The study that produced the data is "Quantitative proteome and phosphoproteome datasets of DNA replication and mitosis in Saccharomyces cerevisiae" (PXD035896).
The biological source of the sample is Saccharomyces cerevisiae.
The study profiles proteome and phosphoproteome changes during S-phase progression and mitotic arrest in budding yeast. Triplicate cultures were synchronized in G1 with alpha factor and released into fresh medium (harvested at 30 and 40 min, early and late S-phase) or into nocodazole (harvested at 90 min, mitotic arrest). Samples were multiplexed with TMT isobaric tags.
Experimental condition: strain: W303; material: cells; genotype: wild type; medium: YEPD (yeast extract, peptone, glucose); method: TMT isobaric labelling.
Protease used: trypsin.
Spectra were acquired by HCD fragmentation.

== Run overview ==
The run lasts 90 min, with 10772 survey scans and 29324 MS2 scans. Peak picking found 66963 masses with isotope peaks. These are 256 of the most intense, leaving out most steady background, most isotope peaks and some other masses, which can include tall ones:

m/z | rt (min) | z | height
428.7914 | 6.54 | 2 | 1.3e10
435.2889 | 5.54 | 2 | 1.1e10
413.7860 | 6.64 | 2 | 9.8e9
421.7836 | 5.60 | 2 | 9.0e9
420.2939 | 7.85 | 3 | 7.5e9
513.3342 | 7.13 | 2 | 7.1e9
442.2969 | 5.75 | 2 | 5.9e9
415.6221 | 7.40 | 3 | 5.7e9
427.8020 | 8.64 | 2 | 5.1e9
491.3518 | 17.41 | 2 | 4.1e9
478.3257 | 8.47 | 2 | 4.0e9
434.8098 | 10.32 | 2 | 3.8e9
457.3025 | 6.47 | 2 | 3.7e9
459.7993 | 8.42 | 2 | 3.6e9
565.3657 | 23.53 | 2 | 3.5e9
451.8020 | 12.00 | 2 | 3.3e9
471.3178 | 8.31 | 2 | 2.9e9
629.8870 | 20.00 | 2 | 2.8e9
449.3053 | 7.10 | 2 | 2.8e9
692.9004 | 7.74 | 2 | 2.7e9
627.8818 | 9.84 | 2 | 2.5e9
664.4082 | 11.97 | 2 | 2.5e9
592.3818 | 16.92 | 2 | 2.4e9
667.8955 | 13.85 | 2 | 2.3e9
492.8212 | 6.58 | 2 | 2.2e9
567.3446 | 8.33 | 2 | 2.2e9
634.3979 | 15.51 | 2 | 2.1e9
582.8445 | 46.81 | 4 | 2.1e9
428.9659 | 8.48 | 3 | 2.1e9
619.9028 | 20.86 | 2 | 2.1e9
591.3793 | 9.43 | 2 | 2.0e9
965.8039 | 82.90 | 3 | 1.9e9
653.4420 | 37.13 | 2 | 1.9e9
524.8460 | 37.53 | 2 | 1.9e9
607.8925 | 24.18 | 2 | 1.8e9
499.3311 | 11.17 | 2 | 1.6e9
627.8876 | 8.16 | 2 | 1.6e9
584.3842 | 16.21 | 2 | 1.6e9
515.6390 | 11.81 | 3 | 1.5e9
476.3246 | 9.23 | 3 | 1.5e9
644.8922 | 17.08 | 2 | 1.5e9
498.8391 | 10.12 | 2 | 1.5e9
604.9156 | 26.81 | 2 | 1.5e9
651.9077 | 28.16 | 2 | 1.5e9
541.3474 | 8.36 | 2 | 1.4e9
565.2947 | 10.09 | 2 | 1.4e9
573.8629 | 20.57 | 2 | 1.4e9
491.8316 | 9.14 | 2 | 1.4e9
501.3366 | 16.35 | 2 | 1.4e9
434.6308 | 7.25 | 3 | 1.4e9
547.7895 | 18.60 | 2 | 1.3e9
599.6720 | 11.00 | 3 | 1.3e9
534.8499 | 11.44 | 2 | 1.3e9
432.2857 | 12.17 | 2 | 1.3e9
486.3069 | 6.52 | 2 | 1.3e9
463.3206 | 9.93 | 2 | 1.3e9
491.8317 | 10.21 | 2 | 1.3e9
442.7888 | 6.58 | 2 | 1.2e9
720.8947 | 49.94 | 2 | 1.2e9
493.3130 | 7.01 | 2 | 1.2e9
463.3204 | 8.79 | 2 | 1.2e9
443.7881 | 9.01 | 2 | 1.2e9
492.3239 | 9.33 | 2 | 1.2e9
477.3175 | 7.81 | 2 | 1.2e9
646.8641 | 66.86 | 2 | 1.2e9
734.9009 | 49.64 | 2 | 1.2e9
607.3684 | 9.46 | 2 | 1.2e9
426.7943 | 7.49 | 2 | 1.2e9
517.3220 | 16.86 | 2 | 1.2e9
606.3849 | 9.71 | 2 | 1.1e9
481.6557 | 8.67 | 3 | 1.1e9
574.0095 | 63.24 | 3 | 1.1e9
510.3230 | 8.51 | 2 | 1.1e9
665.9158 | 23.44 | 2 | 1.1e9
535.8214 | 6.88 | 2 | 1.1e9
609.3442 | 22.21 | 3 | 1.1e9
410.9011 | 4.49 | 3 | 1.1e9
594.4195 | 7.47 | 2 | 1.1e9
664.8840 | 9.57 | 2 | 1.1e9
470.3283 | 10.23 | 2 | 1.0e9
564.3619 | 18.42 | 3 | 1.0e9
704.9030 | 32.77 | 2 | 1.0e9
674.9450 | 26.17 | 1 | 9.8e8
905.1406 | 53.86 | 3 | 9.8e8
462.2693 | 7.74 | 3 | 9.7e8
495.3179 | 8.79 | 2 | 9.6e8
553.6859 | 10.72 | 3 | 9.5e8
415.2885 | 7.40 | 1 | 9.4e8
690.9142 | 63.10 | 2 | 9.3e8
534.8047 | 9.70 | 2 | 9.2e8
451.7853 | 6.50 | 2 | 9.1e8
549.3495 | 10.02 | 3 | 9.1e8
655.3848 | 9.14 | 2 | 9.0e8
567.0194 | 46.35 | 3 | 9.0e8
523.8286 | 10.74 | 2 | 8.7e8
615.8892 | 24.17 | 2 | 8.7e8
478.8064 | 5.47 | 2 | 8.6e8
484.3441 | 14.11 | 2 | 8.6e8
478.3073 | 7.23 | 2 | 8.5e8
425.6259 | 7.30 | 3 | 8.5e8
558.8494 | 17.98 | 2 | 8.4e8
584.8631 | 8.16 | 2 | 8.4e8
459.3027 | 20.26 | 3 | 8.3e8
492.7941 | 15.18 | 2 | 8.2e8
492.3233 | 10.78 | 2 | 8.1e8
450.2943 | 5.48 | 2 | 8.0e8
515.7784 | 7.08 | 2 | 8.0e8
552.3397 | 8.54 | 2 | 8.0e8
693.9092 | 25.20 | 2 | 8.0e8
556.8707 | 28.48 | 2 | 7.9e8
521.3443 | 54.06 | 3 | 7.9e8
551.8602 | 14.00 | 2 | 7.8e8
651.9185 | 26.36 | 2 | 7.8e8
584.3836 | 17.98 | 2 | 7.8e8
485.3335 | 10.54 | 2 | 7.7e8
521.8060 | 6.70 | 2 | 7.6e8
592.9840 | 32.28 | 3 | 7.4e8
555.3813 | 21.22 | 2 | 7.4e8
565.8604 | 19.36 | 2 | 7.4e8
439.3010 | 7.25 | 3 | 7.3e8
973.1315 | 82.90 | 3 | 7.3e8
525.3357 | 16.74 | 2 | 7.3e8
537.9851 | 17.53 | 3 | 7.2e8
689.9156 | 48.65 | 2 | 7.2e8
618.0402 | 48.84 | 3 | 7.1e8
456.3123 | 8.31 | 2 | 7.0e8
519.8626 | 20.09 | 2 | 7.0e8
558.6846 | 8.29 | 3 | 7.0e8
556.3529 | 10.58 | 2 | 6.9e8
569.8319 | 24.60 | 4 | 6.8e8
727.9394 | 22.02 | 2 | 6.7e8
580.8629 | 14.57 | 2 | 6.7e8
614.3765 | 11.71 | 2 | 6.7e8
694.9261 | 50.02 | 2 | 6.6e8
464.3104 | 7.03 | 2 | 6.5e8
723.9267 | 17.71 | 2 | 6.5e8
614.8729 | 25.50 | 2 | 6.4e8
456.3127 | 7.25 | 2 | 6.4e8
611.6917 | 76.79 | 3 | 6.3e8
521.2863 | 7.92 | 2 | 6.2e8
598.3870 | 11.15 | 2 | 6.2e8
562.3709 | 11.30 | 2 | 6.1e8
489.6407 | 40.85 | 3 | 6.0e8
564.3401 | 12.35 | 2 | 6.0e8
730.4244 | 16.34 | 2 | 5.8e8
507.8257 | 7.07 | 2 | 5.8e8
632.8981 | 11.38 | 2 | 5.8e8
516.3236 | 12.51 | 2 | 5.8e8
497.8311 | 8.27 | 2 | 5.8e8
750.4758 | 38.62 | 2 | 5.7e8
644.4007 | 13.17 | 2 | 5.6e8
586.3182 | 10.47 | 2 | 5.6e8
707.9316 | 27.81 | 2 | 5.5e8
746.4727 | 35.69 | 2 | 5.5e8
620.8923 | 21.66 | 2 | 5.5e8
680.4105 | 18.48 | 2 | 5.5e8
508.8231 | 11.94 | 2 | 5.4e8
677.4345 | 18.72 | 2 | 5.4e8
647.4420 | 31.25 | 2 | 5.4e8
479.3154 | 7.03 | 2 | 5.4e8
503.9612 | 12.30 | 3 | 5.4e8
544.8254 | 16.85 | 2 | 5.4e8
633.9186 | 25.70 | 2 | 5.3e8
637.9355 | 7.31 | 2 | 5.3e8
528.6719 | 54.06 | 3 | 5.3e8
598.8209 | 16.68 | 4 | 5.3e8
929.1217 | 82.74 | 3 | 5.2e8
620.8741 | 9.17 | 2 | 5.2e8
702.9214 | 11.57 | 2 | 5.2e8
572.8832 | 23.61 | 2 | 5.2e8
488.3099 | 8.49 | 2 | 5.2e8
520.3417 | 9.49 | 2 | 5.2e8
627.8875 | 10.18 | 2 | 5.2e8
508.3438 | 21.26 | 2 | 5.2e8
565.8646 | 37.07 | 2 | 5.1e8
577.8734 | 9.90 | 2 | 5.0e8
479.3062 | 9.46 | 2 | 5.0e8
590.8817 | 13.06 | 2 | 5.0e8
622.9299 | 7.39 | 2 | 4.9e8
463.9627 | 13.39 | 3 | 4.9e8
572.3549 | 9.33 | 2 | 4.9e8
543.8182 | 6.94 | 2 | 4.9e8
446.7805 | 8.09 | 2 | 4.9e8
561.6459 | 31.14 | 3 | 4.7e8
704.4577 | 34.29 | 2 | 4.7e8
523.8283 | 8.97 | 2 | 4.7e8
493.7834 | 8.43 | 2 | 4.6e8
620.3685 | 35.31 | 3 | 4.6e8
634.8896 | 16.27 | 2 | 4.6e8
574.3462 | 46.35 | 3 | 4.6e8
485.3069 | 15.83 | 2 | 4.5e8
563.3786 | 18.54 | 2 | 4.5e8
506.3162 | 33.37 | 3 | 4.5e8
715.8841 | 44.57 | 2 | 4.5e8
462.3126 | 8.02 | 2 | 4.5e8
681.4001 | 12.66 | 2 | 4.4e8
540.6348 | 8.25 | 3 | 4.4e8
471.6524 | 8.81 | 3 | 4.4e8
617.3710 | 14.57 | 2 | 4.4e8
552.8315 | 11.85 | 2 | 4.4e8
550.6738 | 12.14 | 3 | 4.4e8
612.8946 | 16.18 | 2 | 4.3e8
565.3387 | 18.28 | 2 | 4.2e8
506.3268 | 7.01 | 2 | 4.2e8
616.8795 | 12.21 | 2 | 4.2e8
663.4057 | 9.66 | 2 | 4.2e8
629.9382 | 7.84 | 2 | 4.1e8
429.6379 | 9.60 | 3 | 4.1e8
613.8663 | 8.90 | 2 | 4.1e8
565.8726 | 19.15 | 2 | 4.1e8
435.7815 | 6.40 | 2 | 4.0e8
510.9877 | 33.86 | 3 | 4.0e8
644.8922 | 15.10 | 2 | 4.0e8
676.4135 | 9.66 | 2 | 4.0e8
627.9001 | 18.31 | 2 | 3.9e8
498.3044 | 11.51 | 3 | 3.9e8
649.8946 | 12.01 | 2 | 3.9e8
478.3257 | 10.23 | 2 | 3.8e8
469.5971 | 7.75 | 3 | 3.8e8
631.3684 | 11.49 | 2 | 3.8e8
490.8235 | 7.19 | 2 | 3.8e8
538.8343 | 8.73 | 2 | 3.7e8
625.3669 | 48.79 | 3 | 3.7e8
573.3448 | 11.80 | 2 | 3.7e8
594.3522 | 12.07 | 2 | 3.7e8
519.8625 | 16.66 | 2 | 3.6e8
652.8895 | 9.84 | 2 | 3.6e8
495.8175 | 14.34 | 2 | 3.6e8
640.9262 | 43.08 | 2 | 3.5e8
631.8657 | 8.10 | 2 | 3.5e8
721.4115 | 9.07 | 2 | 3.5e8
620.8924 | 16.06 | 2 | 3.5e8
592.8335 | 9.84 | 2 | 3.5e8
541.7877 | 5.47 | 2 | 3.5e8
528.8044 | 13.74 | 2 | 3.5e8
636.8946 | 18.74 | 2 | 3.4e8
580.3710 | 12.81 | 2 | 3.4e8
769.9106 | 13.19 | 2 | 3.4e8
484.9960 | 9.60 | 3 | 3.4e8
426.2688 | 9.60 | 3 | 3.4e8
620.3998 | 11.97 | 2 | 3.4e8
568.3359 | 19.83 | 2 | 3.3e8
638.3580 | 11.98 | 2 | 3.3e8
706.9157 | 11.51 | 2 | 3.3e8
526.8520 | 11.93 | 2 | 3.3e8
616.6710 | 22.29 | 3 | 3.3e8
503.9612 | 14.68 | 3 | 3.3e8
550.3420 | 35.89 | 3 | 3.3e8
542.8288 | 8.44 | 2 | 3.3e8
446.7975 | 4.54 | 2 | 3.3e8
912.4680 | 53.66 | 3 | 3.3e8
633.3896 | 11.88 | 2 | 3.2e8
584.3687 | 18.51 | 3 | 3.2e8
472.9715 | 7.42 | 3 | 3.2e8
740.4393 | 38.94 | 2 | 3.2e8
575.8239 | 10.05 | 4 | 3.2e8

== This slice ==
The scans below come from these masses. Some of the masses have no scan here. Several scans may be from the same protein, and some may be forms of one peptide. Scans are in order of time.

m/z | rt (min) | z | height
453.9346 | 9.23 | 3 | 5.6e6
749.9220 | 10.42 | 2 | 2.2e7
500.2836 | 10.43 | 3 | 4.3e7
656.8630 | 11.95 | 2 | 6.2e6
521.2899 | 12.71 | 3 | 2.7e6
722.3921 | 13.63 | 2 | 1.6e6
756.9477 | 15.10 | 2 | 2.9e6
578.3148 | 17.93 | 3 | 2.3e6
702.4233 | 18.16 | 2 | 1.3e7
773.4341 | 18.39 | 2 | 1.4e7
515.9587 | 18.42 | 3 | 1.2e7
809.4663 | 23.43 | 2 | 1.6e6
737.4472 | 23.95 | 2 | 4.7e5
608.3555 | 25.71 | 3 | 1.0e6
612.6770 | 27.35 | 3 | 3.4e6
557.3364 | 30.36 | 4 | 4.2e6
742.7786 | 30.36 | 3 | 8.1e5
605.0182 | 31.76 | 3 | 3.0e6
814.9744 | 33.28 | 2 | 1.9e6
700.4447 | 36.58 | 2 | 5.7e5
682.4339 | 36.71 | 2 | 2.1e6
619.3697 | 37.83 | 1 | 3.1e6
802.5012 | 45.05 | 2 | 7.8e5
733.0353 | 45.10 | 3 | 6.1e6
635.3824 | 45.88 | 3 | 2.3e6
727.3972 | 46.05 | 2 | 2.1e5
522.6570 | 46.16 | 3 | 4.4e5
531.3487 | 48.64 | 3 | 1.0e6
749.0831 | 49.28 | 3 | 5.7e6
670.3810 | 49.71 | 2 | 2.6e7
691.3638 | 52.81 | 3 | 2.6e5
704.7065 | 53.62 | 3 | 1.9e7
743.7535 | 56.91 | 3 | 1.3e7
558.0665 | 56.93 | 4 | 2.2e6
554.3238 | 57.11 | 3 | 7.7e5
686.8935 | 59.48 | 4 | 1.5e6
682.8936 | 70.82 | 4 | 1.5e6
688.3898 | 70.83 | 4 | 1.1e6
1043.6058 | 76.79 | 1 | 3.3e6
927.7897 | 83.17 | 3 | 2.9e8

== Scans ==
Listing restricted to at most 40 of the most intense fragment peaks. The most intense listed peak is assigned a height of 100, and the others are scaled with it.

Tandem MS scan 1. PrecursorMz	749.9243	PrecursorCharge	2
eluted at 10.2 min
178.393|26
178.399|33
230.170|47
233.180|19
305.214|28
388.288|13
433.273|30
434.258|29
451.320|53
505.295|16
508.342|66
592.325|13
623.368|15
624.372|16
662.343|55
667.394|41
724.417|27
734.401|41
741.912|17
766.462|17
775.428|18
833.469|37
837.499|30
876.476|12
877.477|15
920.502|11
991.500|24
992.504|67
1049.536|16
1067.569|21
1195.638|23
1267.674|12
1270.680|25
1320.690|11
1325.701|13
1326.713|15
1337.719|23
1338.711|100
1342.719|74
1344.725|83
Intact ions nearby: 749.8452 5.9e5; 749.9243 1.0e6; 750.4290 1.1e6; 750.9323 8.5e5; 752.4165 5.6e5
Proposed peptide: [TMTpro]-QNDITDGK[TMTpro]
Reliability: 99%
From: Small ribosomal subunit protein uS13A (RPS18A, P0CX55)
Fragment ions: y1 = 451.32; y2 = 508.34; y3 = 623.37; y4 = 724.42; y5 = 837.50; b1 = 433.27; b3 = 662.34; b4 = 775.43; b5 = 876.48; b6 = 991.50; y7-NH3 = 1049.54; whole tag = 305.21

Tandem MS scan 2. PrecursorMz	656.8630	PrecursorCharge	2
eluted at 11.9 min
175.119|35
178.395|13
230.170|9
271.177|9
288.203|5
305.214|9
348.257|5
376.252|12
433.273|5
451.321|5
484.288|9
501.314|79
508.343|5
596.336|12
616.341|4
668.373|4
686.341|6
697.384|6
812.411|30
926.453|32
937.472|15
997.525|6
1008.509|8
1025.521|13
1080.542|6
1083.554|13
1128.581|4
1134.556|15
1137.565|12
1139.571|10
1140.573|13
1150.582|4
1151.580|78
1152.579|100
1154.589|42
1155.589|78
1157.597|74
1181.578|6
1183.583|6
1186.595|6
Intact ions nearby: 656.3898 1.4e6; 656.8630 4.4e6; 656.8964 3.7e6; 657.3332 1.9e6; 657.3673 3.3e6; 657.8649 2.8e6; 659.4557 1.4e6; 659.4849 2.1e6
Proposed peptide: [TMTpro]-AGYTDNVIR
Reliability: 99%
From: Small ribosomal subunit protein RACK1 (ASC1, P38011)
Fragment ions: y1 = 175.12; y2 = 288.20; y4 = 501.31; y5 = 616.34; y8 = 937.47; b1 = 376.25; b2 = 433.27; b3 = 596.34; b4 = 697.38; b5 = 812.41; b6 = 926.45; b7 = 1025.52; y2-NH3 = 271.18; y4-NH3 = 484.29; a1 = 348.26; a7 = 997.53; whole tag = 305.21

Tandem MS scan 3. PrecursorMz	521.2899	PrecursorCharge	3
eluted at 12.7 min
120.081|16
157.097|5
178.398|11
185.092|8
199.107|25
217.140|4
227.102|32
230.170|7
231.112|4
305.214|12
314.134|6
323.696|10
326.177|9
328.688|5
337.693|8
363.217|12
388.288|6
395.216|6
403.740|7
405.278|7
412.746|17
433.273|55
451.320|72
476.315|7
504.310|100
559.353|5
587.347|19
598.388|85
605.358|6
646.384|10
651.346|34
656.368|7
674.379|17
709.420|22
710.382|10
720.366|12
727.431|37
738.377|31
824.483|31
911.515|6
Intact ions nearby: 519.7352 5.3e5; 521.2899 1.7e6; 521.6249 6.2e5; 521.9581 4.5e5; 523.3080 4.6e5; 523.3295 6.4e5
Proposed peptide: [TMTpro]-QAM[Oxidation]SPEFK[TMTpro]
Reliability: 99%
From: Serine hydroxymethyltransferase, mitochondrial (SHM1, P37292)
Fragment ions: y1 = 451.32; y2 = 598.39; y3 = 727.43; y4 = 824.48; y4++ = 412.75; y5 = 911.52; b1 = 433.27; b2 = 504.31; b3 = 651.35; b4 = 738.38; y3-H2O = 709.42; y4-H2O++ = 403.74; b3-CH4SO = 587.35; b4-CH4SO = 674.38; b4-H2O = 720.37; a1 = 405.28; a2 = 476.32; a4 = 710.38; internal SP-CO = 157.10; internal SP = 185.09; internal PE-CO = 199.11; internal PE = 227.10; internal SPE = 314.13; F immonium = 120.08; whole tag = 305.21

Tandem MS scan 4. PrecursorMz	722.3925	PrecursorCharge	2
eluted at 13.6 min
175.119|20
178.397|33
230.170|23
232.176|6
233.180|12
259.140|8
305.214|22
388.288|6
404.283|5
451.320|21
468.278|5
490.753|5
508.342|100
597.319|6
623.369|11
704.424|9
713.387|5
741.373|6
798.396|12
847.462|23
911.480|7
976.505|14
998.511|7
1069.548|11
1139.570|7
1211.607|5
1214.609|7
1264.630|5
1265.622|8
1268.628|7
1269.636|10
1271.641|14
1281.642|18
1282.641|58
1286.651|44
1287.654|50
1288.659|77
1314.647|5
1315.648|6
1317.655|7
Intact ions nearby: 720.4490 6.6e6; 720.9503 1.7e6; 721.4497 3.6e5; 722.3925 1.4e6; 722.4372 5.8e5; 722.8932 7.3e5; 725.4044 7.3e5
Proposed peptide: [TMTpro]-YEGSGLSAVTR
Reliability: 99%
From: Uncharacterized mitochondrial outer membrane protein YDR381C-A (YDR381C-A, Q3E6R5)
Fragment ions: y1 = 175.12; y9 = 847.46; y10 = 976.51; b1 = 468.28; b2 = 597.32; b4 = 741.37; b5 = 798.40; b6 = 911.48; b7 = 998.51; b8 = 1069.55; y2-NH3 = 259.14; parent-H2O++ = 713.39; whole tag = 305.21

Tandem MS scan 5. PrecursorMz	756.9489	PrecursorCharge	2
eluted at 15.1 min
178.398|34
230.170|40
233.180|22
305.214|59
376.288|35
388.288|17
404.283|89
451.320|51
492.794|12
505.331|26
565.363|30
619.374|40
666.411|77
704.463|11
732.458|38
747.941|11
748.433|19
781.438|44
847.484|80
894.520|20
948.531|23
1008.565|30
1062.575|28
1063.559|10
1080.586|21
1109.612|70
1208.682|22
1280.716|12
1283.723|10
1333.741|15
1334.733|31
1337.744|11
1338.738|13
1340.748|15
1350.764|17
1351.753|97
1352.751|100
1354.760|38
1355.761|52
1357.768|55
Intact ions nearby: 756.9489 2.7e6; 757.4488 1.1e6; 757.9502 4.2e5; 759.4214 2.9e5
Proposed peptide: [TMTpro]-VTNLDTNK[TMTpro]
Reliability: 99%
From: Hsp90 co-chaperone HCH1 (HCH1, P53834)
Fragment ions: y1 = 451.32; y2 = 565.36; y3 = 666.41; y4 = 781.44; y5 = 894.52; y6 = 1008.57; y7 = 1109.61; b1 = 404.28; b2 = 505.33; b3 = 619.37; b4 = 732.46; b5 = 847.48; b6 = 948.53; b7 = 1062.58; a1 = 376.29; a4 = 704.46; parent-H2O++ = 747.94; parent-NH3++ = 748.43; whole tag = 305.21

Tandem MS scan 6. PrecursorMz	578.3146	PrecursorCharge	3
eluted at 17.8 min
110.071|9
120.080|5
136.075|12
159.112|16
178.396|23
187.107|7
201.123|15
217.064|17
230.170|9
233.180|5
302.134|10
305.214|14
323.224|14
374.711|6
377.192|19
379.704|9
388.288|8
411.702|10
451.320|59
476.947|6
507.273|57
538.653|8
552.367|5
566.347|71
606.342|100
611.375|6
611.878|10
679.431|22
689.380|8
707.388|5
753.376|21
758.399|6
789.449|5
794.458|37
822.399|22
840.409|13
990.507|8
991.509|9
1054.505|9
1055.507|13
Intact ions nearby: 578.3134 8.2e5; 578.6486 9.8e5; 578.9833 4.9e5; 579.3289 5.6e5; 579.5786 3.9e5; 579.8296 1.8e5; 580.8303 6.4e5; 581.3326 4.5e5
Proposed peptide: [TMTpro]-SDVM[Oxidation]SVDIDK[TMTpro]
Reliability: 99%
From: Small ribosomal subunit protein RACK1 (ASC1, P38011)
Fragment ions: y1 = 451.32; y2 = 566.35; y3 = 679.43; y4 = 794.46; b2 = 507.27; b3 = 606.34; b4 = 753.38; b5 = 840.41; b7 = 1054.51; b4-CH4SO = 689.38; b5-H2O = 822.40; b7-CH4SO = 990.51; internal SV-CO = 159.11; internal SV = 187.11; internal SVD = 302.13; whole tag = 305.21; b7-CH4SO isotope = 991.51

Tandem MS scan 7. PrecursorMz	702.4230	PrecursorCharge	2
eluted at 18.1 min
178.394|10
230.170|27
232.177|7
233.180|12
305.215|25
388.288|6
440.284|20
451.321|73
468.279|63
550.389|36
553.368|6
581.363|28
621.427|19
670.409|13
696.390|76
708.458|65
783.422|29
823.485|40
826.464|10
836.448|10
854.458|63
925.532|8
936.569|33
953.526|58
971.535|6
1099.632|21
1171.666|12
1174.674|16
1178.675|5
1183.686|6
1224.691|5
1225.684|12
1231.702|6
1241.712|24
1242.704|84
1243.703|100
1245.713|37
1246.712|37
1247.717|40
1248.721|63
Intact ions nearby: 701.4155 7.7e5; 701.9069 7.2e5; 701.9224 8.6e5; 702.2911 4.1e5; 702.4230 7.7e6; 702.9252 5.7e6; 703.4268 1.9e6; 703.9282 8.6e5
Proposed peptide: [TMTpro]-YIDSAVK[TMTpro]
Reliability: 99%
From: Serine hydroxymethyltransferase, mitochondrial (SHM1, P37292)
Fragment ions: y1 = 451.32; y2 = 550.39; y3 = 621.43; y4 = 708.46; y5 = 823.49; y6 = 936.57; b1 = 468.28; b2 = 581.36; b3 = 696.39; b4 = 783.42; b5 = 854.46; b6 = 953.53; b5-H2O = 836.45; a1 = 440.28; a2 = 553.37; a5 = 826.46; a6 = 925.53; whole tag = 305.22

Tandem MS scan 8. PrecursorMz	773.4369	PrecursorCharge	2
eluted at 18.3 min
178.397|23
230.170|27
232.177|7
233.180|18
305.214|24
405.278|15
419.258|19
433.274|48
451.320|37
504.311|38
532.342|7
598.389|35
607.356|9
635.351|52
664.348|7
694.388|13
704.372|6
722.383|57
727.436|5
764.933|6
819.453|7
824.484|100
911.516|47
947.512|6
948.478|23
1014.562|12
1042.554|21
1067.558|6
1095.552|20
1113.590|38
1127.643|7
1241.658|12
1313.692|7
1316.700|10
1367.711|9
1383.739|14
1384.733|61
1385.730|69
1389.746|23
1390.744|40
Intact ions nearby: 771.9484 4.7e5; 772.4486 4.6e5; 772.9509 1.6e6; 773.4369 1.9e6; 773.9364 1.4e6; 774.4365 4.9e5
Relative to scan 3, the neutral mass is about 15.99 Da lighter. Recurring here: that scan's b1, b2, y1, y2, y3, y4 and y5. Moved by the same mass: scan 3's b3 to 635.35, b4 to 722.38.
Proposed peptide: [TMTpro]-QAMSPEFK[TMTpro]
Reliability: 99%
From: Serine hydroxymethyltransferase, mitochondrial (SHM1, P37292)
Fragment ions: y1 = 451.32; y2 = 598.39; y3 = 727.44; y4 = 824.48; y5 = 911.52; y6 = 1042.55; y7 = 1113.59; b1 = 433.27; b2 = 504.31; b3 = 635.35; b4 = 722.38; b6 = 948.48; b7 = 1095.55; b4-H2O = 704.37; a1 = 405.28; a3 = 607.36; a4 = 694.39; a7 = 1067.56; whole tag = 305.21

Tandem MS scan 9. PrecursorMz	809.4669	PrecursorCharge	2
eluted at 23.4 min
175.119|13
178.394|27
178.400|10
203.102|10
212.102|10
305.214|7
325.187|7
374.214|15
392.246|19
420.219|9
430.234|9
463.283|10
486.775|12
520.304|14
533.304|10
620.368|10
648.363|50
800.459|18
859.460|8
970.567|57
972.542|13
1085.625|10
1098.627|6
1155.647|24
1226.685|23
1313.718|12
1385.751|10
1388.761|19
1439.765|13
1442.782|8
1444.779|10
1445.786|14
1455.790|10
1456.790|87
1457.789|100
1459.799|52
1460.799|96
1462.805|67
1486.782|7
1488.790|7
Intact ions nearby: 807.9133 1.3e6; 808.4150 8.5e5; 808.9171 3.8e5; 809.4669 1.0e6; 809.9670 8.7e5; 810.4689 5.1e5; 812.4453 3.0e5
Proposed peptide: [TMTpro]-SAGQPNLLLSASR
Reliability: 99%
From: Small ribosomal subunit protein RACK1 (ASC1, P38011)
Fragment ions: y1 = 175.12; y4 = 420.22; y5 = 533.30; y9 = 970.57; y10 = 1098.63; y11 = 1155.65; y12 = 1226.69; b1 = 392.25; b2 = 463.28; b3 = 520.30; b4 = 648.36; b6 = 859.46; b7 = 972.54; b8 = 1085.63; a4 = 620.37; parent-H2O++ = 800.46; internal PNL = 325.19; whole tag = 305.21

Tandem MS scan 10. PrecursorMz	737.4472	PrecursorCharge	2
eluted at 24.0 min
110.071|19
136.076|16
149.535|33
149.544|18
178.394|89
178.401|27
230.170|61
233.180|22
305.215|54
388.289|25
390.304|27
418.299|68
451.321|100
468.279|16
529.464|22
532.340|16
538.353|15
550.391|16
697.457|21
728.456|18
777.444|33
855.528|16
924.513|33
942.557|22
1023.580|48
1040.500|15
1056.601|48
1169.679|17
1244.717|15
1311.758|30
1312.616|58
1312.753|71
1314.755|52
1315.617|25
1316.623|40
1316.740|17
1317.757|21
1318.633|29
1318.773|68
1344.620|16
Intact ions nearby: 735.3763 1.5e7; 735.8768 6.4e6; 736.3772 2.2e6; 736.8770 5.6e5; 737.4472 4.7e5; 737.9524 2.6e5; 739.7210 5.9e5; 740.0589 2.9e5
Proposed peptide: [TMTpro]-INSGTFVK[TMTpro]
Reliability: 99%
From: Large ribosomal subunit protein uL30A (RPL7A, P05737) (or a close relative)
Fragment ions: y1 = 451.32; y2 = 550.39; y3 = 697.46; y5 = 855.53; y6 = 942.56; y7 = 1056.60; b1 = 418.30; b2 = 532.34; b5 = 777.44; b6 = 924.51; b7 = 1023.58; a1 = 390.30; whole tag = 305.22

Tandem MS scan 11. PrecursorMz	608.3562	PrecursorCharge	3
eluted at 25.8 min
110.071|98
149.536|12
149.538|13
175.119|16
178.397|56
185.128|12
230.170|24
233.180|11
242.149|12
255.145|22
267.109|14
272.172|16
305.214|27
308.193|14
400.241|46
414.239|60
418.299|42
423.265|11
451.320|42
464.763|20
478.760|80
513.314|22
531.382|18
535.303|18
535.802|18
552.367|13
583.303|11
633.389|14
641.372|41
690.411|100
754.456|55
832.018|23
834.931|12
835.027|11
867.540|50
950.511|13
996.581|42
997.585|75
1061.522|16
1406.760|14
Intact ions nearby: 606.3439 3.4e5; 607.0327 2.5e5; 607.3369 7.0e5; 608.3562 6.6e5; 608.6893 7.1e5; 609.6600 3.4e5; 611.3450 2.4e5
Proposed peptide: [TMTpro]-LNTGHEILQIQPR
Reliability: 99%
From: Carnitine O-acetyltransferase YAT2 (YAT2, P40017)
Fragment ions: y1 = 175.12; y2 = 272.17; y4 = 513.31; y5 = 641.37; y6 = 754.46; y7 = 867.54; y8 = 996.58; b1 = 418.30; b3 = 633.39; b4 = 690.41; b5++ = 414.24; b6++ = 478.76; b7++ = 535.30; y2-NH3 = 255.15; internal LQ = 242.15; internal HE = 267.11; H immonium = 110.07; whole tag = 305.21; b7++ isotope = 535.80

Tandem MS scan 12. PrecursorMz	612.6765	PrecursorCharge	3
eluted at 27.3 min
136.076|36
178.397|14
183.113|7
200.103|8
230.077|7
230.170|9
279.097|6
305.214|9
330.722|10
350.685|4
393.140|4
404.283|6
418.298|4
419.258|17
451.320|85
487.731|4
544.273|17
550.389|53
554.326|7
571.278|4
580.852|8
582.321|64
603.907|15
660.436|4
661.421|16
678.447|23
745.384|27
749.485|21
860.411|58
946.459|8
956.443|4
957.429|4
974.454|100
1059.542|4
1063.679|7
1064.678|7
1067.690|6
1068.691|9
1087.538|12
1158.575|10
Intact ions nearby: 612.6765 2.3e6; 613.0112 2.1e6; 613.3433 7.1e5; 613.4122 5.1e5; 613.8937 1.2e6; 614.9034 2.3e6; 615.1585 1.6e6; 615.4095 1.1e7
Proposed peptide: [TMTpro]-NYYDNLAQVK[TMTpro]
Reliability: 99%
From: Uncharacterized mitochondrial outer membrane protein YDR381C-A (YDR381C-A, Q3E6R5)
Fragment ions: y1 = 451.32; y2 = 550.39; y3 = 678.45; y4 = 749.49; b1 = 419.26; b2 = 582.32; b3 = 745.38; b4 = 860.41; b5 = 974.45; b6 = 1087.54; b7 = 1158.58; y3-H2O = 660.44; y3-NH3 = 661.42; b5-H2O = 956.44; b5-NH3 = 957.43; a2 = 554.33; a5 = 946.46; a6 = 1059.54; internal AQ = 200.10; internal DN = 230.08; internal YD = 279.10; internal YDN = 393.14; Y immonium = 136.08; whole tag = 305.21

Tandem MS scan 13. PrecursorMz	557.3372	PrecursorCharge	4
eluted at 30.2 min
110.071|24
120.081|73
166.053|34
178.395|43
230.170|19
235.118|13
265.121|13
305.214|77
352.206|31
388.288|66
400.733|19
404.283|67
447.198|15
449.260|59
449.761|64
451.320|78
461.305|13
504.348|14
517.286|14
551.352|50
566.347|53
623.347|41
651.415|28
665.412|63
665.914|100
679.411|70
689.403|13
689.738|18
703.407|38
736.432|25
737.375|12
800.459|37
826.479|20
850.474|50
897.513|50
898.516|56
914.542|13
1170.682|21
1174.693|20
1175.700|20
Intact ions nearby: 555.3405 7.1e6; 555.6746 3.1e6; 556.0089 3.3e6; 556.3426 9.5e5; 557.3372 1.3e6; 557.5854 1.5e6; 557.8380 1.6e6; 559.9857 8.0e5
Proposed peptide: [TMTpro]-VFQFAK[TMTpro]PPHDK[TMTpro]
Reliability: 99%
From: Thiosulfate sulfurtransferase RDL2, mitochondrial (RDL2, Q08742)
Fragment ions: y1 = 451.32; y2 = 566.35; y3 = 703.41; y3++ = 352.21; y4 = 800.46; y4++ = 400.73; y5++ = 449.26; b1 = 404.28; b2 = 551.35; b3 = 679.41; b4 = 826.48; b5 = 897.51; b6++ = 665.41; a3 = 651.42; internal PH = 235.12; internal PPHD = 447.20; internal AK[TMTpro] = 504.35; H immonium = 110.07; F immonium = 120.08; whole tag = 305.21; y5++ isotope = 449.76; b6++ isotope = 665.91; b5 isotope = 898.52

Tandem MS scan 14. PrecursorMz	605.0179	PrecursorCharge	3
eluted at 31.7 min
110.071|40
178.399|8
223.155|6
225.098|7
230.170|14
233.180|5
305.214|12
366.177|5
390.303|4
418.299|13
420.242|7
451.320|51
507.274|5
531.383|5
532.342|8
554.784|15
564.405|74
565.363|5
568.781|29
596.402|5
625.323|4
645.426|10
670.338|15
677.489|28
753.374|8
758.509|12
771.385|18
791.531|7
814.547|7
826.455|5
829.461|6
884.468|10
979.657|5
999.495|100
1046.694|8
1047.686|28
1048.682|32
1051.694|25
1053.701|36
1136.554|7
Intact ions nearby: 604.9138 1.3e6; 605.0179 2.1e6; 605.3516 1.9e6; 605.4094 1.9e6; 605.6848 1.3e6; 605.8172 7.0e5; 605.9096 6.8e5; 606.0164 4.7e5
Proposed peptide: [TMTpro]-DSYTLDHIIK[TMTpro]
Reliability: 99%
From: Pescadillo homolog (NOP7, P53261)
Fragment ions: y1 = 451.32; y2 = 564.41; y3 = 677.49; y4 = 814.55; b1 = 420.24; b2 = 507.27; b3 = 670.34; b4 = 771.39; b5 = 884.47; b6 = 999.50; b7 = 1136.55; b7++ = 568.78; b8++ = 625.32; b4-H2O = 753.37; internal LDH = 366.18; H immonium = 110.07; whole tag = 305.21

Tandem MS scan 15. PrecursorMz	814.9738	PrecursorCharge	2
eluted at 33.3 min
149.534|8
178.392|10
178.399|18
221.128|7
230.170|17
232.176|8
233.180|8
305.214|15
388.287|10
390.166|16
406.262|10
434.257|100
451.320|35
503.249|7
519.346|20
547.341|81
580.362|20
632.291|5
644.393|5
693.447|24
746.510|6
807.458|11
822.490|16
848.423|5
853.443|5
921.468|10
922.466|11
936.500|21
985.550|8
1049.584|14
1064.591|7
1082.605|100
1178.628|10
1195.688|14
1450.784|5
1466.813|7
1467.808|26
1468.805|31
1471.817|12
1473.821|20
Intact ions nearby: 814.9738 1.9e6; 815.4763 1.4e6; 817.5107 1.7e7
Proposed peptide: [TMTpro]-EIPYELEK[TMTpro]
Reliability: 99%
From: Serine hydroxymethyltransferase, mitochondrial (SHM1, P37292)
Fragment ions: y1 = 451.32; y2 = 580.36; y3 = 693.45; y4 = 822.49; y5 = 985.55; y6 = 1082.61; y7 = 1195.69; b1 = 434.26; b2 = 547.34; b3 = 644.39; b4 = 807.46; b5 = 936.50; b6 = 1049.58; b7 = 1178.63; y6-H2O = 1064.59; a1 = 406.26; a2 = 519.35; internal PYE = 390.17; internal IPYE = 503.25; internal PYELE = 632.29; whole tag = 305.21

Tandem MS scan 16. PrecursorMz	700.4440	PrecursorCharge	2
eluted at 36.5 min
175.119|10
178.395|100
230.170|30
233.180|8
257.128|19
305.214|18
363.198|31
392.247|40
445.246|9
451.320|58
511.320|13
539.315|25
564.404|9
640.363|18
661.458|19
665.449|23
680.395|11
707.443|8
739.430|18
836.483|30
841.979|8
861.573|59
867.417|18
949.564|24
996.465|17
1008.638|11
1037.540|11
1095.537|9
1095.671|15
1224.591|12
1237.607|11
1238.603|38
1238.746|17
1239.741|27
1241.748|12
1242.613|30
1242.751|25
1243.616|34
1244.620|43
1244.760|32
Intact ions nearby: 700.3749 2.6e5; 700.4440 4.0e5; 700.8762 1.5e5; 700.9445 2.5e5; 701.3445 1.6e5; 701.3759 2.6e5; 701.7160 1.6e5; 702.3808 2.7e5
Proposed peptide: [TMTpro]-SFTVPIK[TMTpro]
Reliability: 90%
From: DNA repair and recombination protein RAD54 (RAD54, P32863)
Fragment ions: y1 = 451.32; y2 = 564.40; y3 = 661.46; y5 = 861.57; y6 = 1008.64; b1 = 392.25; b2 = 539.32; b3 = 640.36; b4 = 739.43; b5 = 836.48; b6 = 949.56; a2 = 511.32; internal FTVP = 445.25; whole tag = 305.21

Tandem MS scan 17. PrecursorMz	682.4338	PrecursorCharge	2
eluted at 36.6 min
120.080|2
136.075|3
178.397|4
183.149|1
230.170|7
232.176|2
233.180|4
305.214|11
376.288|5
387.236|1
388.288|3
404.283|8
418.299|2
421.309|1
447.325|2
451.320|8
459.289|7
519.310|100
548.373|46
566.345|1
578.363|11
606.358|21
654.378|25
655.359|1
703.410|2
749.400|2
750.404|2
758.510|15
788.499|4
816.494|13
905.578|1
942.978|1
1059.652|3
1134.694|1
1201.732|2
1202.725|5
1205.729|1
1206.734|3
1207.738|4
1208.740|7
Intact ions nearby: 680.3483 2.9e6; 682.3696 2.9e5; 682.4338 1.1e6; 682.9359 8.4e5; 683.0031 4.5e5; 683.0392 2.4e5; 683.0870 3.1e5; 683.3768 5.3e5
Proposed peptide: [TMTpro]-PGFPIPK[TMTpro]
Reliability: 98%
From: Uncharacterized mitochondrial outer membrane protein YDR381C-A (YDR381C-A, Q3E6R5)
Fragment ions: y1 = 451.32; y2 = 548.37; y4 = 758.51; y5 = 905.58; b2 = 459.29; b3 = 606.36; b4 = 703.41; b5 = 816.49; a3 = 578.36; a5 = 788.50; F immonium = 120.08; whole tag = 305.21

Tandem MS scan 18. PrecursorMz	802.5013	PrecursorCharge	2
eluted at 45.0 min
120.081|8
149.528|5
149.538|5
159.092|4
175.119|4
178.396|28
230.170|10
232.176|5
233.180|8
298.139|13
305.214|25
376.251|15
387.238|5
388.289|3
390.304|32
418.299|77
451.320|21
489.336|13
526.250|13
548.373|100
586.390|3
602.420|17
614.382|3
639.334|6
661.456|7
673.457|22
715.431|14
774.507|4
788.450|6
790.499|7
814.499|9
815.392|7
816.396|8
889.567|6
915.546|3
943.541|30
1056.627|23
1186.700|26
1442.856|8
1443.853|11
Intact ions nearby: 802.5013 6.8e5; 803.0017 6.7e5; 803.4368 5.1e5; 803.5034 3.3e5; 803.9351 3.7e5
Proposed peptide: [TMTpro]-LPAEVEIPK[TMTpro]
Reliability: 99%
From: Stationary phase protein 4 (SPG4, Q04438)
Fragment ions: y1 = 451.32; y2 = 548.37; y3 = 661.46; y4 = 790.50; y5 = 889.57; y8 = 1186.70; b1 = 418.30; b3 = 586.39; b4 = 715.43; b5 = 814.50; b6 = 943.54; b7 = 1056.63; y4-NH3++ = 387.24; a1 = 390.30; a6 = 915.55; internal PAE = 298.14; internal PAEVE = 526.25; internal PAEVEI = 639.33; whole tag = 305.21

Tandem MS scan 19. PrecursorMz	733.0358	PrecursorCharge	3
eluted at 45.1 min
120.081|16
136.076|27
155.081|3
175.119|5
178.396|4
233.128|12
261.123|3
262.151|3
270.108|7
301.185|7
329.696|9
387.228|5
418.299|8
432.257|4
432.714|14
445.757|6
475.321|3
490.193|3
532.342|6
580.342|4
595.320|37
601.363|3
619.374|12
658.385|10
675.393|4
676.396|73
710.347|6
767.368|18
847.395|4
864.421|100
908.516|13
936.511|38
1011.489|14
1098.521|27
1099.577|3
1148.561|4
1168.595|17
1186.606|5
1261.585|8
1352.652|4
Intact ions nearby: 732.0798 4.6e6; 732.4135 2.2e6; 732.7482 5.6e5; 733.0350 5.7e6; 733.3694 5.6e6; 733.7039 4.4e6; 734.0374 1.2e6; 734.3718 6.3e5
Proposed peptide: [TMTpro]-FQHQGFGTLLMEEAER
Reliability: 90%
From: Elongator complex protein 3 (ELP3, Q02908)
Fragment ions: y1 = 175.12; y10 = 1148.56; y12 = 1352.65; b2 = 580.34; y15-H2O++ = 864.42; F immonium = 120.08

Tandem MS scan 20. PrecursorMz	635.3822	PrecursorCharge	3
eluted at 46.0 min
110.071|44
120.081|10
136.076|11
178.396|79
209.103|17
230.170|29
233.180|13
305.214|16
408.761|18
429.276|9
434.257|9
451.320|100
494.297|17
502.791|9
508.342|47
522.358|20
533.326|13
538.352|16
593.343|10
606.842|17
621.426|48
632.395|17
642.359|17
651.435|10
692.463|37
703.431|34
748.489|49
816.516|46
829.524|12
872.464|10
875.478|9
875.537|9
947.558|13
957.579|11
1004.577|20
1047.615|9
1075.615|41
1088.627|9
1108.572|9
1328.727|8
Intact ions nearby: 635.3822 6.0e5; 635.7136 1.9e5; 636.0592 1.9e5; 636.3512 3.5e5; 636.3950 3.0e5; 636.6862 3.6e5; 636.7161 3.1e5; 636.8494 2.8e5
Proposed peptide: [TMTpro]-EVVALMGAHALGK[TMTpro]
Reliability: 99%
From: Cytochrome c peroxidase, mitochondrial (CCP1, P00431)
Fragment ions: y1 = 451.32; y2 = 508.34; y3 = 621.43; y4 = 692.46; y5 = 829.52; y7 = 957.58; y8 = 1088.63; b1 = 434.26; b2 = 533.33; b3 = 632.40; b4 = 703.43; b5 = 816.52; b6 = 947.56; b7 = 1004.58; b8 = 1075.62; b9++ = 606.84; b10++ = 642.36; a8 = 1047.62; internal AH = 209.10; H immonium = 110.07; whole tag = 305.21

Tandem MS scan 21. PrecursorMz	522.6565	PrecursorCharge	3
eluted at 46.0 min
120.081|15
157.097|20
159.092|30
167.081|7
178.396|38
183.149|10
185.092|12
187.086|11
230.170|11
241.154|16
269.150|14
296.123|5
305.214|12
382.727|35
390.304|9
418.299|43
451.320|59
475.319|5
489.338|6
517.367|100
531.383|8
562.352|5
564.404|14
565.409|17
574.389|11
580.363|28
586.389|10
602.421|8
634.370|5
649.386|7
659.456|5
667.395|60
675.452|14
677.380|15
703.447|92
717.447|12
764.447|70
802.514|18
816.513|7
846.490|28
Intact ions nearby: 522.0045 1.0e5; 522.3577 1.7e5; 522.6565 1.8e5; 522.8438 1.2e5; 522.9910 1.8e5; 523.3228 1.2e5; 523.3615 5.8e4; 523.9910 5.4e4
Proposed peptide: no confident match

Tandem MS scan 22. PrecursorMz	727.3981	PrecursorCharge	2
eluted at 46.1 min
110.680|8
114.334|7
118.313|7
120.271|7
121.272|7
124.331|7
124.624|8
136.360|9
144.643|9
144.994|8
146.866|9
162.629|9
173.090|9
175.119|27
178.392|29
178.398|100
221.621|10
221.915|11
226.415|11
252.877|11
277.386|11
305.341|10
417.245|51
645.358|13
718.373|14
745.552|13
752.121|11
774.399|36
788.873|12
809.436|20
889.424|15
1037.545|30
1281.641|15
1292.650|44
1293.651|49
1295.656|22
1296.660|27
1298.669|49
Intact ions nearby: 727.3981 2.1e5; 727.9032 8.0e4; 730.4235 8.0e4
Proposed peptide: [TMTpro]-FIDELDIER
Reliability: 98%
From: Repressor of RNA polymerase III transcription MAF1 (MAF1, P41910)
Fragment ions: y1 = 175.12; y3 = 417.25; y5 = 645.36; y6 = 774.40; y7 = 889.42; b4 = 809.44; b6 = 1037.55

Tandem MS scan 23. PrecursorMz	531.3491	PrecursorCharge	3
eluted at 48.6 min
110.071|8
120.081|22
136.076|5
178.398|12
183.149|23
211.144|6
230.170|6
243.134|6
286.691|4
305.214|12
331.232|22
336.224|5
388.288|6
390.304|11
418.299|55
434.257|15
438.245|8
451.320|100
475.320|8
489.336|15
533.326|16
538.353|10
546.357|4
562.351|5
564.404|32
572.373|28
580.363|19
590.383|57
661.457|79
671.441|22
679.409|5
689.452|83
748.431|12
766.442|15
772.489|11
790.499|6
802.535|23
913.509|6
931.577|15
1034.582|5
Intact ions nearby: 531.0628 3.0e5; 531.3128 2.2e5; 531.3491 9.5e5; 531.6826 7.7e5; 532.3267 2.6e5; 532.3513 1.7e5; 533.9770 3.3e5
Proposed peptide: [TMTpro]-IATVIEPIK[TMTpro]
Reliability: 99%
From: Peptide methionine sulfoxide reductase (MXR1, P40029)
Fragment ions: y1 = 451.32; y2 = 564.40; y3 = 661.46; y3++ = 331.23; y4 = 790.50; b1 = 418.30; b2 = 489.34; b3 = 590.38; b4 = 689.45; b5 = 802.54; b6 = 931.58; y4-H2O = 772.49; b3-H2O = 572.37; b4-H2O = 671.44; a1 = 390.30; internal PI-CO = 183.15; internal PI = 211.14; internal IE = 243.13; whole tag = 305.21

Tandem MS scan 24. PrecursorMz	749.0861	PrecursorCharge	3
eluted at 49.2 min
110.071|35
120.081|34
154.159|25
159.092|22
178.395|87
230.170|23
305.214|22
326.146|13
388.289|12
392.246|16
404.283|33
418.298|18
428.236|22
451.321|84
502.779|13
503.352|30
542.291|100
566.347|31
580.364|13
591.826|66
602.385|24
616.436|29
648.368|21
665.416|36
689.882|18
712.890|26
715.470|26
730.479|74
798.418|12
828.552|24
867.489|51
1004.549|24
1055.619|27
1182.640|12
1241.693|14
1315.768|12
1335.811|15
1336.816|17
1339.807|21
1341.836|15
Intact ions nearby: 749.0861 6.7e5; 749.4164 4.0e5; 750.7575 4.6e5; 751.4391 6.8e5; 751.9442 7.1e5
Proposed peptide: [TMTpro]-VVLNPNNWHW[Oxidation]VDK[TMTpro]
Reliability: 90%
From: Hsp90 co-chaperone HCH1 (HCH1, P53834)
Fragment ions: y1 = 451.32; y2 = 566.35; y3 = 665.42; y4 = 867.49; y5 = 1004.55; y5++ = 502.78; b1 = 404.28; b2 = 503.35; b3 = 616.44; b4 = 730.48; b7 = 1055.62; b8 = 1241.69; b9++ = 689.88; internal NPN = 326.15; H immonium = 110.07; W immonium = 159.09; whole tag = 305.21

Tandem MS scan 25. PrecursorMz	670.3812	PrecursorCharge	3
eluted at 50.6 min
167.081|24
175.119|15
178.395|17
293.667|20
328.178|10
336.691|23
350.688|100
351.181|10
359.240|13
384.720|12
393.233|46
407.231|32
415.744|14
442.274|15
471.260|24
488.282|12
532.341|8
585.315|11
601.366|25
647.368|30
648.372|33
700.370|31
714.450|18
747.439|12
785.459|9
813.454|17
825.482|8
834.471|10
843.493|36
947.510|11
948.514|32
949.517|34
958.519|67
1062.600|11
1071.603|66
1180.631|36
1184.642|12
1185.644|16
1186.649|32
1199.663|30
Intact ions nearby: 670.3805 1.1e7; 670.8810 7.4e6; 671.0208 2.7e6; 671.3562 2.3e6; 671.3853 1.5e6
Proposed peptide: [TMTpro]-HSSVSVPNAMSK[TMTpro]R selected as M+1
Reliability: 60%
Lower-ranked matches: anything else, 40%
From: Topoisomerase I damage affected protein 11 (TDA11, P38854), if the peptide is right
Fragment ions: y1 = 175.12; y4 = 825.48; y9++ = 647.37; b1 = 442.27

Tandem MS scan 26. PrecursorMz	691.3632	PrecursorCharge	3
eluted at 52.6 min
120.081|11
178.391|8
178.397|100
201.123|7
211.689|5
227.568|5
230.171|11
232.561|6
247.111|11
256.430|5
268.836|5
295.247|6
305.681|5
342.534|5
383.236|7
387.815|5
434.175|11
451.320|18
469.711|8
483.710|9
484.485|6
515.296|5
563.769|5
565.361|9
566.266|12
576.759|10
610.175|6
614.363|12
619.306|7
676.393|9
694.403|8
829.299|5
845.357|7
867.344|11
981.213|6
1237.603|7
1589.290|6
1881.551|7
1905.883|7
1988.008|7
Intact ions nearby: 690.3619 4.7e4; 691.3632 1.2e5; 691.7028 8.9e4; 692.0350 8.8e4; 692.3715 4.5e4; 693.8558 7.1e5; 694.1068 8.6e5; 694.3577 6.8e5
Proposed peptide: unidentified

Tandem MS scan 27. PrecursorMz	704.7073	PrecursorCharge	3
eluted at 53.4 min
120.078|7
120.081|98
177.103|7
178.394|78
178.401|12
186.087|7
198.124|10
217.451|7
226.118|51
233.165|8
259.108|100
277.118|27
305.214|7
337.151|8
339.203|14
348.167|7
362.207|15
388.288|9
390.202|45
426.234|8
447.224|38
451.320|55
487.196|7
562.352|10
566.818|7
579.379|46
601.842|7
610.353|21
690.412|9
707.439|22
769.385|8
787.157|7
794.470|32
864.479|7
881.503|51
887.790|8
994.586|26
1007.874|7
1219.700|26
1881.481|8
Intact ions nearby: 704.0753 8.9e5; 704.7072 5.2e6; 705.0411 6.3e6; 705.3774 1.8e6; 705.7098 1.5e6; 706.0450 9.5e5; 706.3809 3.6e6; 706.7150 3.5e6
Proposed peptide: [Acetyl]-SFLGFGGGQPQLSSQQK[TMTpro]
Reliability: 99%
From: Mitochondrial import inner membrane translocase subunit TIM10 (TIM10, P87108)
Fragment ions: y1 = 451.32; y2 = 579.38; y3 = 707.44; y4 = 794.47; y5 = 881.50; y6 = 994.59; y8 = 1219.70; y8++ = 610.35; b2 = 277.12; b3 = 390.20; b4 = 447.22; y2-NH3 = 562.35; y3-NH3 = 690.41; y5-NH3 = 864.48; y8-NH3++ = 601.84; b2-H2O = 259.11; a3 = 362.21; internal GQ = 186.09; internal QP-CO = 198.12; internal QP = 226.12; internal PQL = 339.20; internal PQLS = 426.23; F immonium = 120.08; whole tag = 305.21

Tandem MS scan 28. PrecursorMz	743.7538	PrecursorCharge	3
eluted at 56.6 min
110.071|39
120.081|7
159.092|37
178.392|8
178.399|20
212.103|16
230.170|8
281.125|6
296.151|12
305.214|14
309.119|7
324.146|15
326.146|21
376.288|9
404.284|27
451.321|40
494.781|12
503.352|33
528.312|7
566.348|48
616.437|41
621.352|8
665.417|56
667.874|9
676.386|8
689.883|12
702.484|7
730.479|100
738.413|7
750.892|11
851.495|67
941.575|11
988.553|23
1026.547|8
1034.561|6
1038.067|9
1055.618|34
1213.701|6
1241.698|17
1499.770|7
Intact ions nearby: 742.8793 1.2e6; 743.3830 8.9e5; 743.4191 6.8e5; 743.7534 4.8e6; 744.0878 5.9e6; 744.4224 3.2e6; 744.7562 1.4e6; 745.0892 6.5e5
Compared with scan 24, this peptide measures about 16.00 Da lighter. Recurring here: scan 24's b3, b4, b7, b8, b9++, y1, y2 and y3. Shifted by that mass, divided by the ion's charge: that scan's y4 to 851.50, y5 to 988.55, y5++ to 494.78.
Proposed peptide: [TMTpro]-VVLNPNNWHWVDK[TMTpro]
Reliability: 99%
From: Hsp90 co-chaperone HCH1 (HCH1, P53834)
Fragment ions: y1 = 451.32; y2 = 566.35; y3 = 665.42; y4 = 851.50; y5 = 988.55; y5++ = 494.78; y9 = 1499.77; b1 = 404.28; b2 = 503.35; b3 = 616.44; b4 = 730.48; b6 = 941.58; b7 = 1055.62; b8 = 1241.70; b9++ = 689.88; a1 = 376.29; a4 = 702.48; a8 = 1213.70; internal NP = 212.10; internal WH-CO = 296.15; internal WH = 324.15; internal NPN = 326.15; H immonium = 110.07; W immonium = 159.09; whole tag = 305.21

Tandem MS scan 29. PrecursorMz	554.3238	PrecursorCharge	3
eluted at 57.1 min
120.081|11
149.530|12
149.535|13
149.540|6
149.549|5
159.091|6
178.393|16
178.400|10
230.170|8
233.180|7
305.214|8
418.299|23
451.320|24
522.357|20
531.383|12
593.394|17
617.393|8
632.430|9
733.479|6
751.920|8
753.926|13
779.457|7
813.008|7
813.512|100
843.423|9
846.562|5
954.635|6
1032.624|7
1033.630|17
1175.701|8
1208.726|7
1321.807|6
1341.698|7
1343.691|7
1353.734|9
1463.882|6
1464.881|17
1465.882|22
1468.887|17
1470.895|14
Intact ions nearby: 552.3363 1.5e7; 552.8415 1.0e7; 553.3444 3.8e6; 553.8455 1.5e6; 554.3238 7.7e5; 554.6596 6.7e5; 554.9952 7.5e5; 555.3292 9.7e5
Proposed peptide: no peptide assigned

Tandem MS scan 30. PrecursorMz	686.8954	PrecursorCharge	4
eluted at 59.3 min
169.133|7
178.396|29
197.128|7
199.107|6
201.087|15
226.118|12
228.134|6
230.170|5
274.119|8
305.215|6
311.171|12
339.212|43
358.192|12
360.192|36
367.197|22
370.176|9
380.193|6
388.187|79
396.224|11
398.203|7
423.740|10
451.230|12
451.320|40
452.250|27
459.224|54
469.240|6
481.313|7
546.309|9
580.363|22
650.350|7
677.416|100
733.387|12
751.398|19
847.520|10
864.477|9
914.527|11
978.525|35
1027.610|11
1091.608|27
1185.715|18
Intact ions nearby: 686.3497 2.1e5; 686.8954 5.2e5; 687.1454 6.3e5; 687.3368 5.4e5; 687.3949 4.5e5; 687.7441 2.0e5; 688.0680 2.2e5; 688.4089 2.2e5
Proposed peptide: [TMTpro]-M[Oxidation]PTTINIPVNSAPGALGLPEK[TMTpro]
Reliability: 99%
From: Thiosulfate sulfurtransferase RDL2, mitochondrial (RDL2, Q08742)
Fragment ions: y1 = 451.32; y2 = 580.36; y3 = 677.42; y3++ = 339.21; y5 = 847.52; y9 = 1185.72; b1 = 452.25; b3 = 650.35; b4 = 751.40; b5 = 864.48; b6 = 978.53; b7 = 1091.61; b4-H2O = 733.39; b6-CH4SO = 914.53; b7-CH4SO = 1027.61; internal PV-CO = 169.13; internal PV = 197.13; internal PT = 199.11; internal APG = 226.12; internal IN = 228.13; internal PVN = 311.17; internal PGALG = 396.22; internal PVNS = 398.20; internal PVNSA = 469.24; whole tag = 305.22

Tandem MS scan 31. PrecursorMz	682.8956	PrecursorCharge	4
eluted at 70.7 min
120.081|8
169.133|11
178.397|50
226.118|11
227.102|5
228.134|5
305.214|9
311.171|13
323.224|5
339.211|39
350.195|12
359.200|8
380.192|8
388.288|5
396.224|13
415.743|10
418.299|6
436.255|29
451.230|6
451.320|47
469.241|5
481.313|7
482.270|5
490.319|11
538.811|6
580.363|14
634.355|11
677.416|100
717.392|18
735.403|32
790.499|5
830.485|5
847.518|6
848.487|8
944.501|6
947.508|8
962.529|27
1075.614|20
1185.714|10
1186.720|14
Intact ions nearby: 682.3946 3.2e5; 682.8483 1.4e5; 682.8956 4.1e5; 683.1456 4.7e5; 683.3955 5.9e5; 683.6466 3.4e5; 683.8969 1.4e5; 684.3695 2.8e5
Against scan 30, the neutral mass is about 16.00 Da lighter. The peaks in common include that scan's y1, y2, y3, y3++, y5 and y9. Moved by the same mass: scan 30's b1 to 436.26, b3 to 634.36, b4 to 735.40, b5 to 848.49, b6 to 962.53.
Proposed peptide: [TMTpro]-MPTTINIPVNSAPGALGLPEK[TMTpro]
Reliability: 99%
From: Thiosulfate sulfurtransferase RDL2, mitochondrial (RDL2, Q08742)
Fragment ions: y1 = 451.32; y2 = 580.36; y3 = 677.42; y3++ = 339.21; y4 = 790.50; y5 = 847.52; y9 = 1185.71; b1 = 436.26; b3 = 634.36; b4 = 735.40; b5 = 848.49; b6 = 962.53; b7 = 1075.61; b4-H2O = 717.39; internal APG = 226.12; internal PE = 227.10; internal IN = 228.13; internal PVN = 311.17; internal PGALG = 396.22; internal PVNSA = 469.24; whole tag = 305.21; y9 isotope = 1186.72

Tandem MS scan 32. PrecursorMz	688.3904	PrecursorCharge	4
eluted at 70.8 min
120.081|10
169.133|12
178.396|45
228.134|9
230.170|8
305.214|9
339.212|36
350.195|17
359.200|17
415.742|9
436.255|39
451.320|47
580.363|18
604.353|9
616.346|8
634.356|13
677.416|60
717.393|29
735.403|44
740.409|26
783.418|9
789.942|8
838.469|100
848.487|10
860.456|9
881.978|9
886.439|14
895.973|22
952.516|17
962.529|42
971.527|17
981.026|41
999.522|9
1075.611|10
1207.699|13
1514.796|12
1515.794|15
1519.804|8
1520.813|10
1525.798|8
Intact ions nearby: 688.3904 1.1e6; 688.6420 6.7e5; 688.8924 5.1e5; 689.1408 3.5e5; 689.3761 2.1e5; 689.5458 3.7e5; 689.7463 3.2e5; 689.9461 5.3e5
Proposed peptide: no peptide assigned

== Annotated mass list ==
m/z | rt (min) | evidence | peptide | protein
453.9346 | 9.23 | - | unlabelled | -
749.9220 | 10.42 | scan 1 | [TMTpro]-QNDITDGK[TMTpro] | RPS18A
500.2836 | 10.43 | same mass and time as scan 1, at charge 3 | [TMTpro]-QNDITDGK[TMTpro] | RPS18A
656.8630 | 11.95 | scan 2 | [TMTpro]-AGYTDNVIR | ASC1
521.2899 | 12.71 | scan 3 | [TMTpro]-QAM[Oxidation]SPEFK[TMTpro] | SHM1
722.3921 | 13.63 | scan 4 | [TMTpro]-YEGSGLSAVTR | YDR381C-A
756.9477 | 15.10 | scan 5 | [TMTpro]-VTNLDTNK[TMTpro] | HCH1
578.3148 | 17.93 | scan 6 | [TMTpro]-SDVM[Oxidation]SVDIDK[TMTpro] | ASC1
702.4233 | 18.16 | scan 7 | [TMTpro]-YIDSAVK[TMTpro] | SHM1
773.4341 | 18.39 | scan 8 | [TMTpro]-QAMSPEFK[TMTpro] | SHM1
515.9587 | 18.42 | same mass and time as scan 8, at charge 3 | [TMTpro]-QAMSPEFK[TMTpro] | SHM1
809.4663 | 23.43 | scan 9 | [TMTpro]-SAGQPNLLLSASR | ASC1
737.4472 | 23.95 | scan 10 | [TMTpro]-INSGTFVK[TMTpro] | RPL7A (or a close relative)
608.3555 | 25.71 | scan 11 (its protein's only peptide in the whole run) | [TMTpro]-LNTGHEILQIQPR | YAT2 (rests on one peptide)
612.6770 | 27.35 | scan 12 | [TMTpro]-NYYDNLAQVK[TMTpro] | YDR381C-A
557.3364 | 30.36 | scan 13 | [TMTpro]-VFQFAK[TMTpro]PPHDK[TMTpro] | RDL2
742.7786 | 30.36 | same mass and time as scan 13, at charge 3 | [TMTpro]-VFQFAK[TMTpro]PPHDK[TMTpro] | RDL2
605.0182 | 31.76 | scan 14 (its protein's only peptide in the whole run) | [TMTpro]-DSYTLDHIIK[TMTpro] | NOP7 (rests on one peptide)
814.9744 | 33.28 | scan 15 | [TMTpro]-EIPYELEK[TMTpro] | SHM1
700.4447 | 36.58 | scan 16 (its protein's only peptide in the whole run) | [TMTpro]-SFTVPIK[TMTpro] | RAD54 (rests on one peptide)
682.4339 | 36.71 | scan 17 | [TMTpro]-PGFPIPK[TMTpro] | YDR381C-A
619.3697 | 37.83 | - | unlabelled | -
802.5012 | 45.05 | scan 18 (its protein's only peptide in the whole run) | [TMTpro]-LPAEVEIPK[TMTpro] | SPG4 (rests on one peptide)
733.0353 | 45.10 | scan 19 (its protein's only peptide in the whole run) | [TMTpro]-FQHQGFGTLLMEEAER | ELP3 (rests on one peptide)
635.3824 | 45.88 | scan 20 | [TMTpro]-EVVALMGAHALGK[TMTpro] | CCP1
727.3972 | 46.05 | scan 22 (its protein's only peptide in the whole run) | [TMTpro]-FIDELDIER | MAF1 (rests on one peptide)
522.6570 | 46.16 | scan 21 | unlabelled | -
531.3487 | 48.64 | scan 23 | [TMTpro]-IATVIEPIK[TMTpro] | MXR1
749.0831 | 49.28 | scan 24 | [TMTpro]-VVLNPNNWHW[Oxidation]VDK[TMTpro] | HCH1
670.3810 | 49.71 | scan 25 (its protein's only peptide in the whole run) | [TMTpro]-HSSVSVPNAMSK[TMTpro]R selected as M+1 (uncertain) | TDA11, if the peptide is right (rests on one peptide)
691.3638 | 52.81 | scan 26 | unlabelled | -
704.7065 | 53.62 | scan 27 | [Acetyl]-SFLGFGGGQPQLSSQQK[TMTpro] | TIM10
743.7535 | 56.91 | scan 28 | [TMTpro]-VVLNPNNWHWVDK[TMTpro] | HCH1
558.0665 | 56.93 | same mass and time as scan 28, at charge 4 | [TMTpro]-VVLNPNNWHWVDK[TMTpro] | HCH1
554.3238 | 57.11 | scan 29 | unlabelled | -
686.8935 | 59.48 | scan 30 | [TMTpro]-M[Oxidation]PTTINIPVNSAPGALGLPEK[TMTpro] | RDL2
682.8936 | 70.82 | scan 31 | [TMTpro]-MPTTINIPVNSAPGALGLPEK[TMTpro] | RDL2
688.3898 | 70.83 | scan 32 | unlabelled | -
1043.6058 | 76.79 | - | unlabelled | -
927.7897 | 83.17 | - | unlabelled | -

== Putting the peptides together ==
- Scans 2, 6 and 9: 3 peptides of Small ribosomal subunit protein RACK1 (ASC1, P38011). These scans cover residues 26-38, 108-117 and 303-311 of its 319 residues.
- Scans 3, 7, 8 and 15: 3 peptides of Serine hydroxymethyltransferase, mitochondrial (SHM1, P37292). These scans cover residues 290-297, 325-332 and 431-437 of its 490 residues.
- Scans 4, 12 and 17: 3 peptides of Uncharacterized mitochondrial outer membrane protein YDR381C-A (YDR381C-A, Q3E6R5). These scans cover residues 53-69 and 89-99 of its 114 residues.
- Scans 5, 24 and 28: 2 peptides of Hsp90 co-chaperone HCH1 (HCH1, P53834). These scans cover residues 2-14 and 77-84 of its 153 residues.
- Scans 13, 30 and 31: 2 peptides of Thiosulfate sulfurtransferase RDL2, mitochondrial (RDL2, Q08742). These scans cover residues 65-85 and 90-100 of its 149 residues.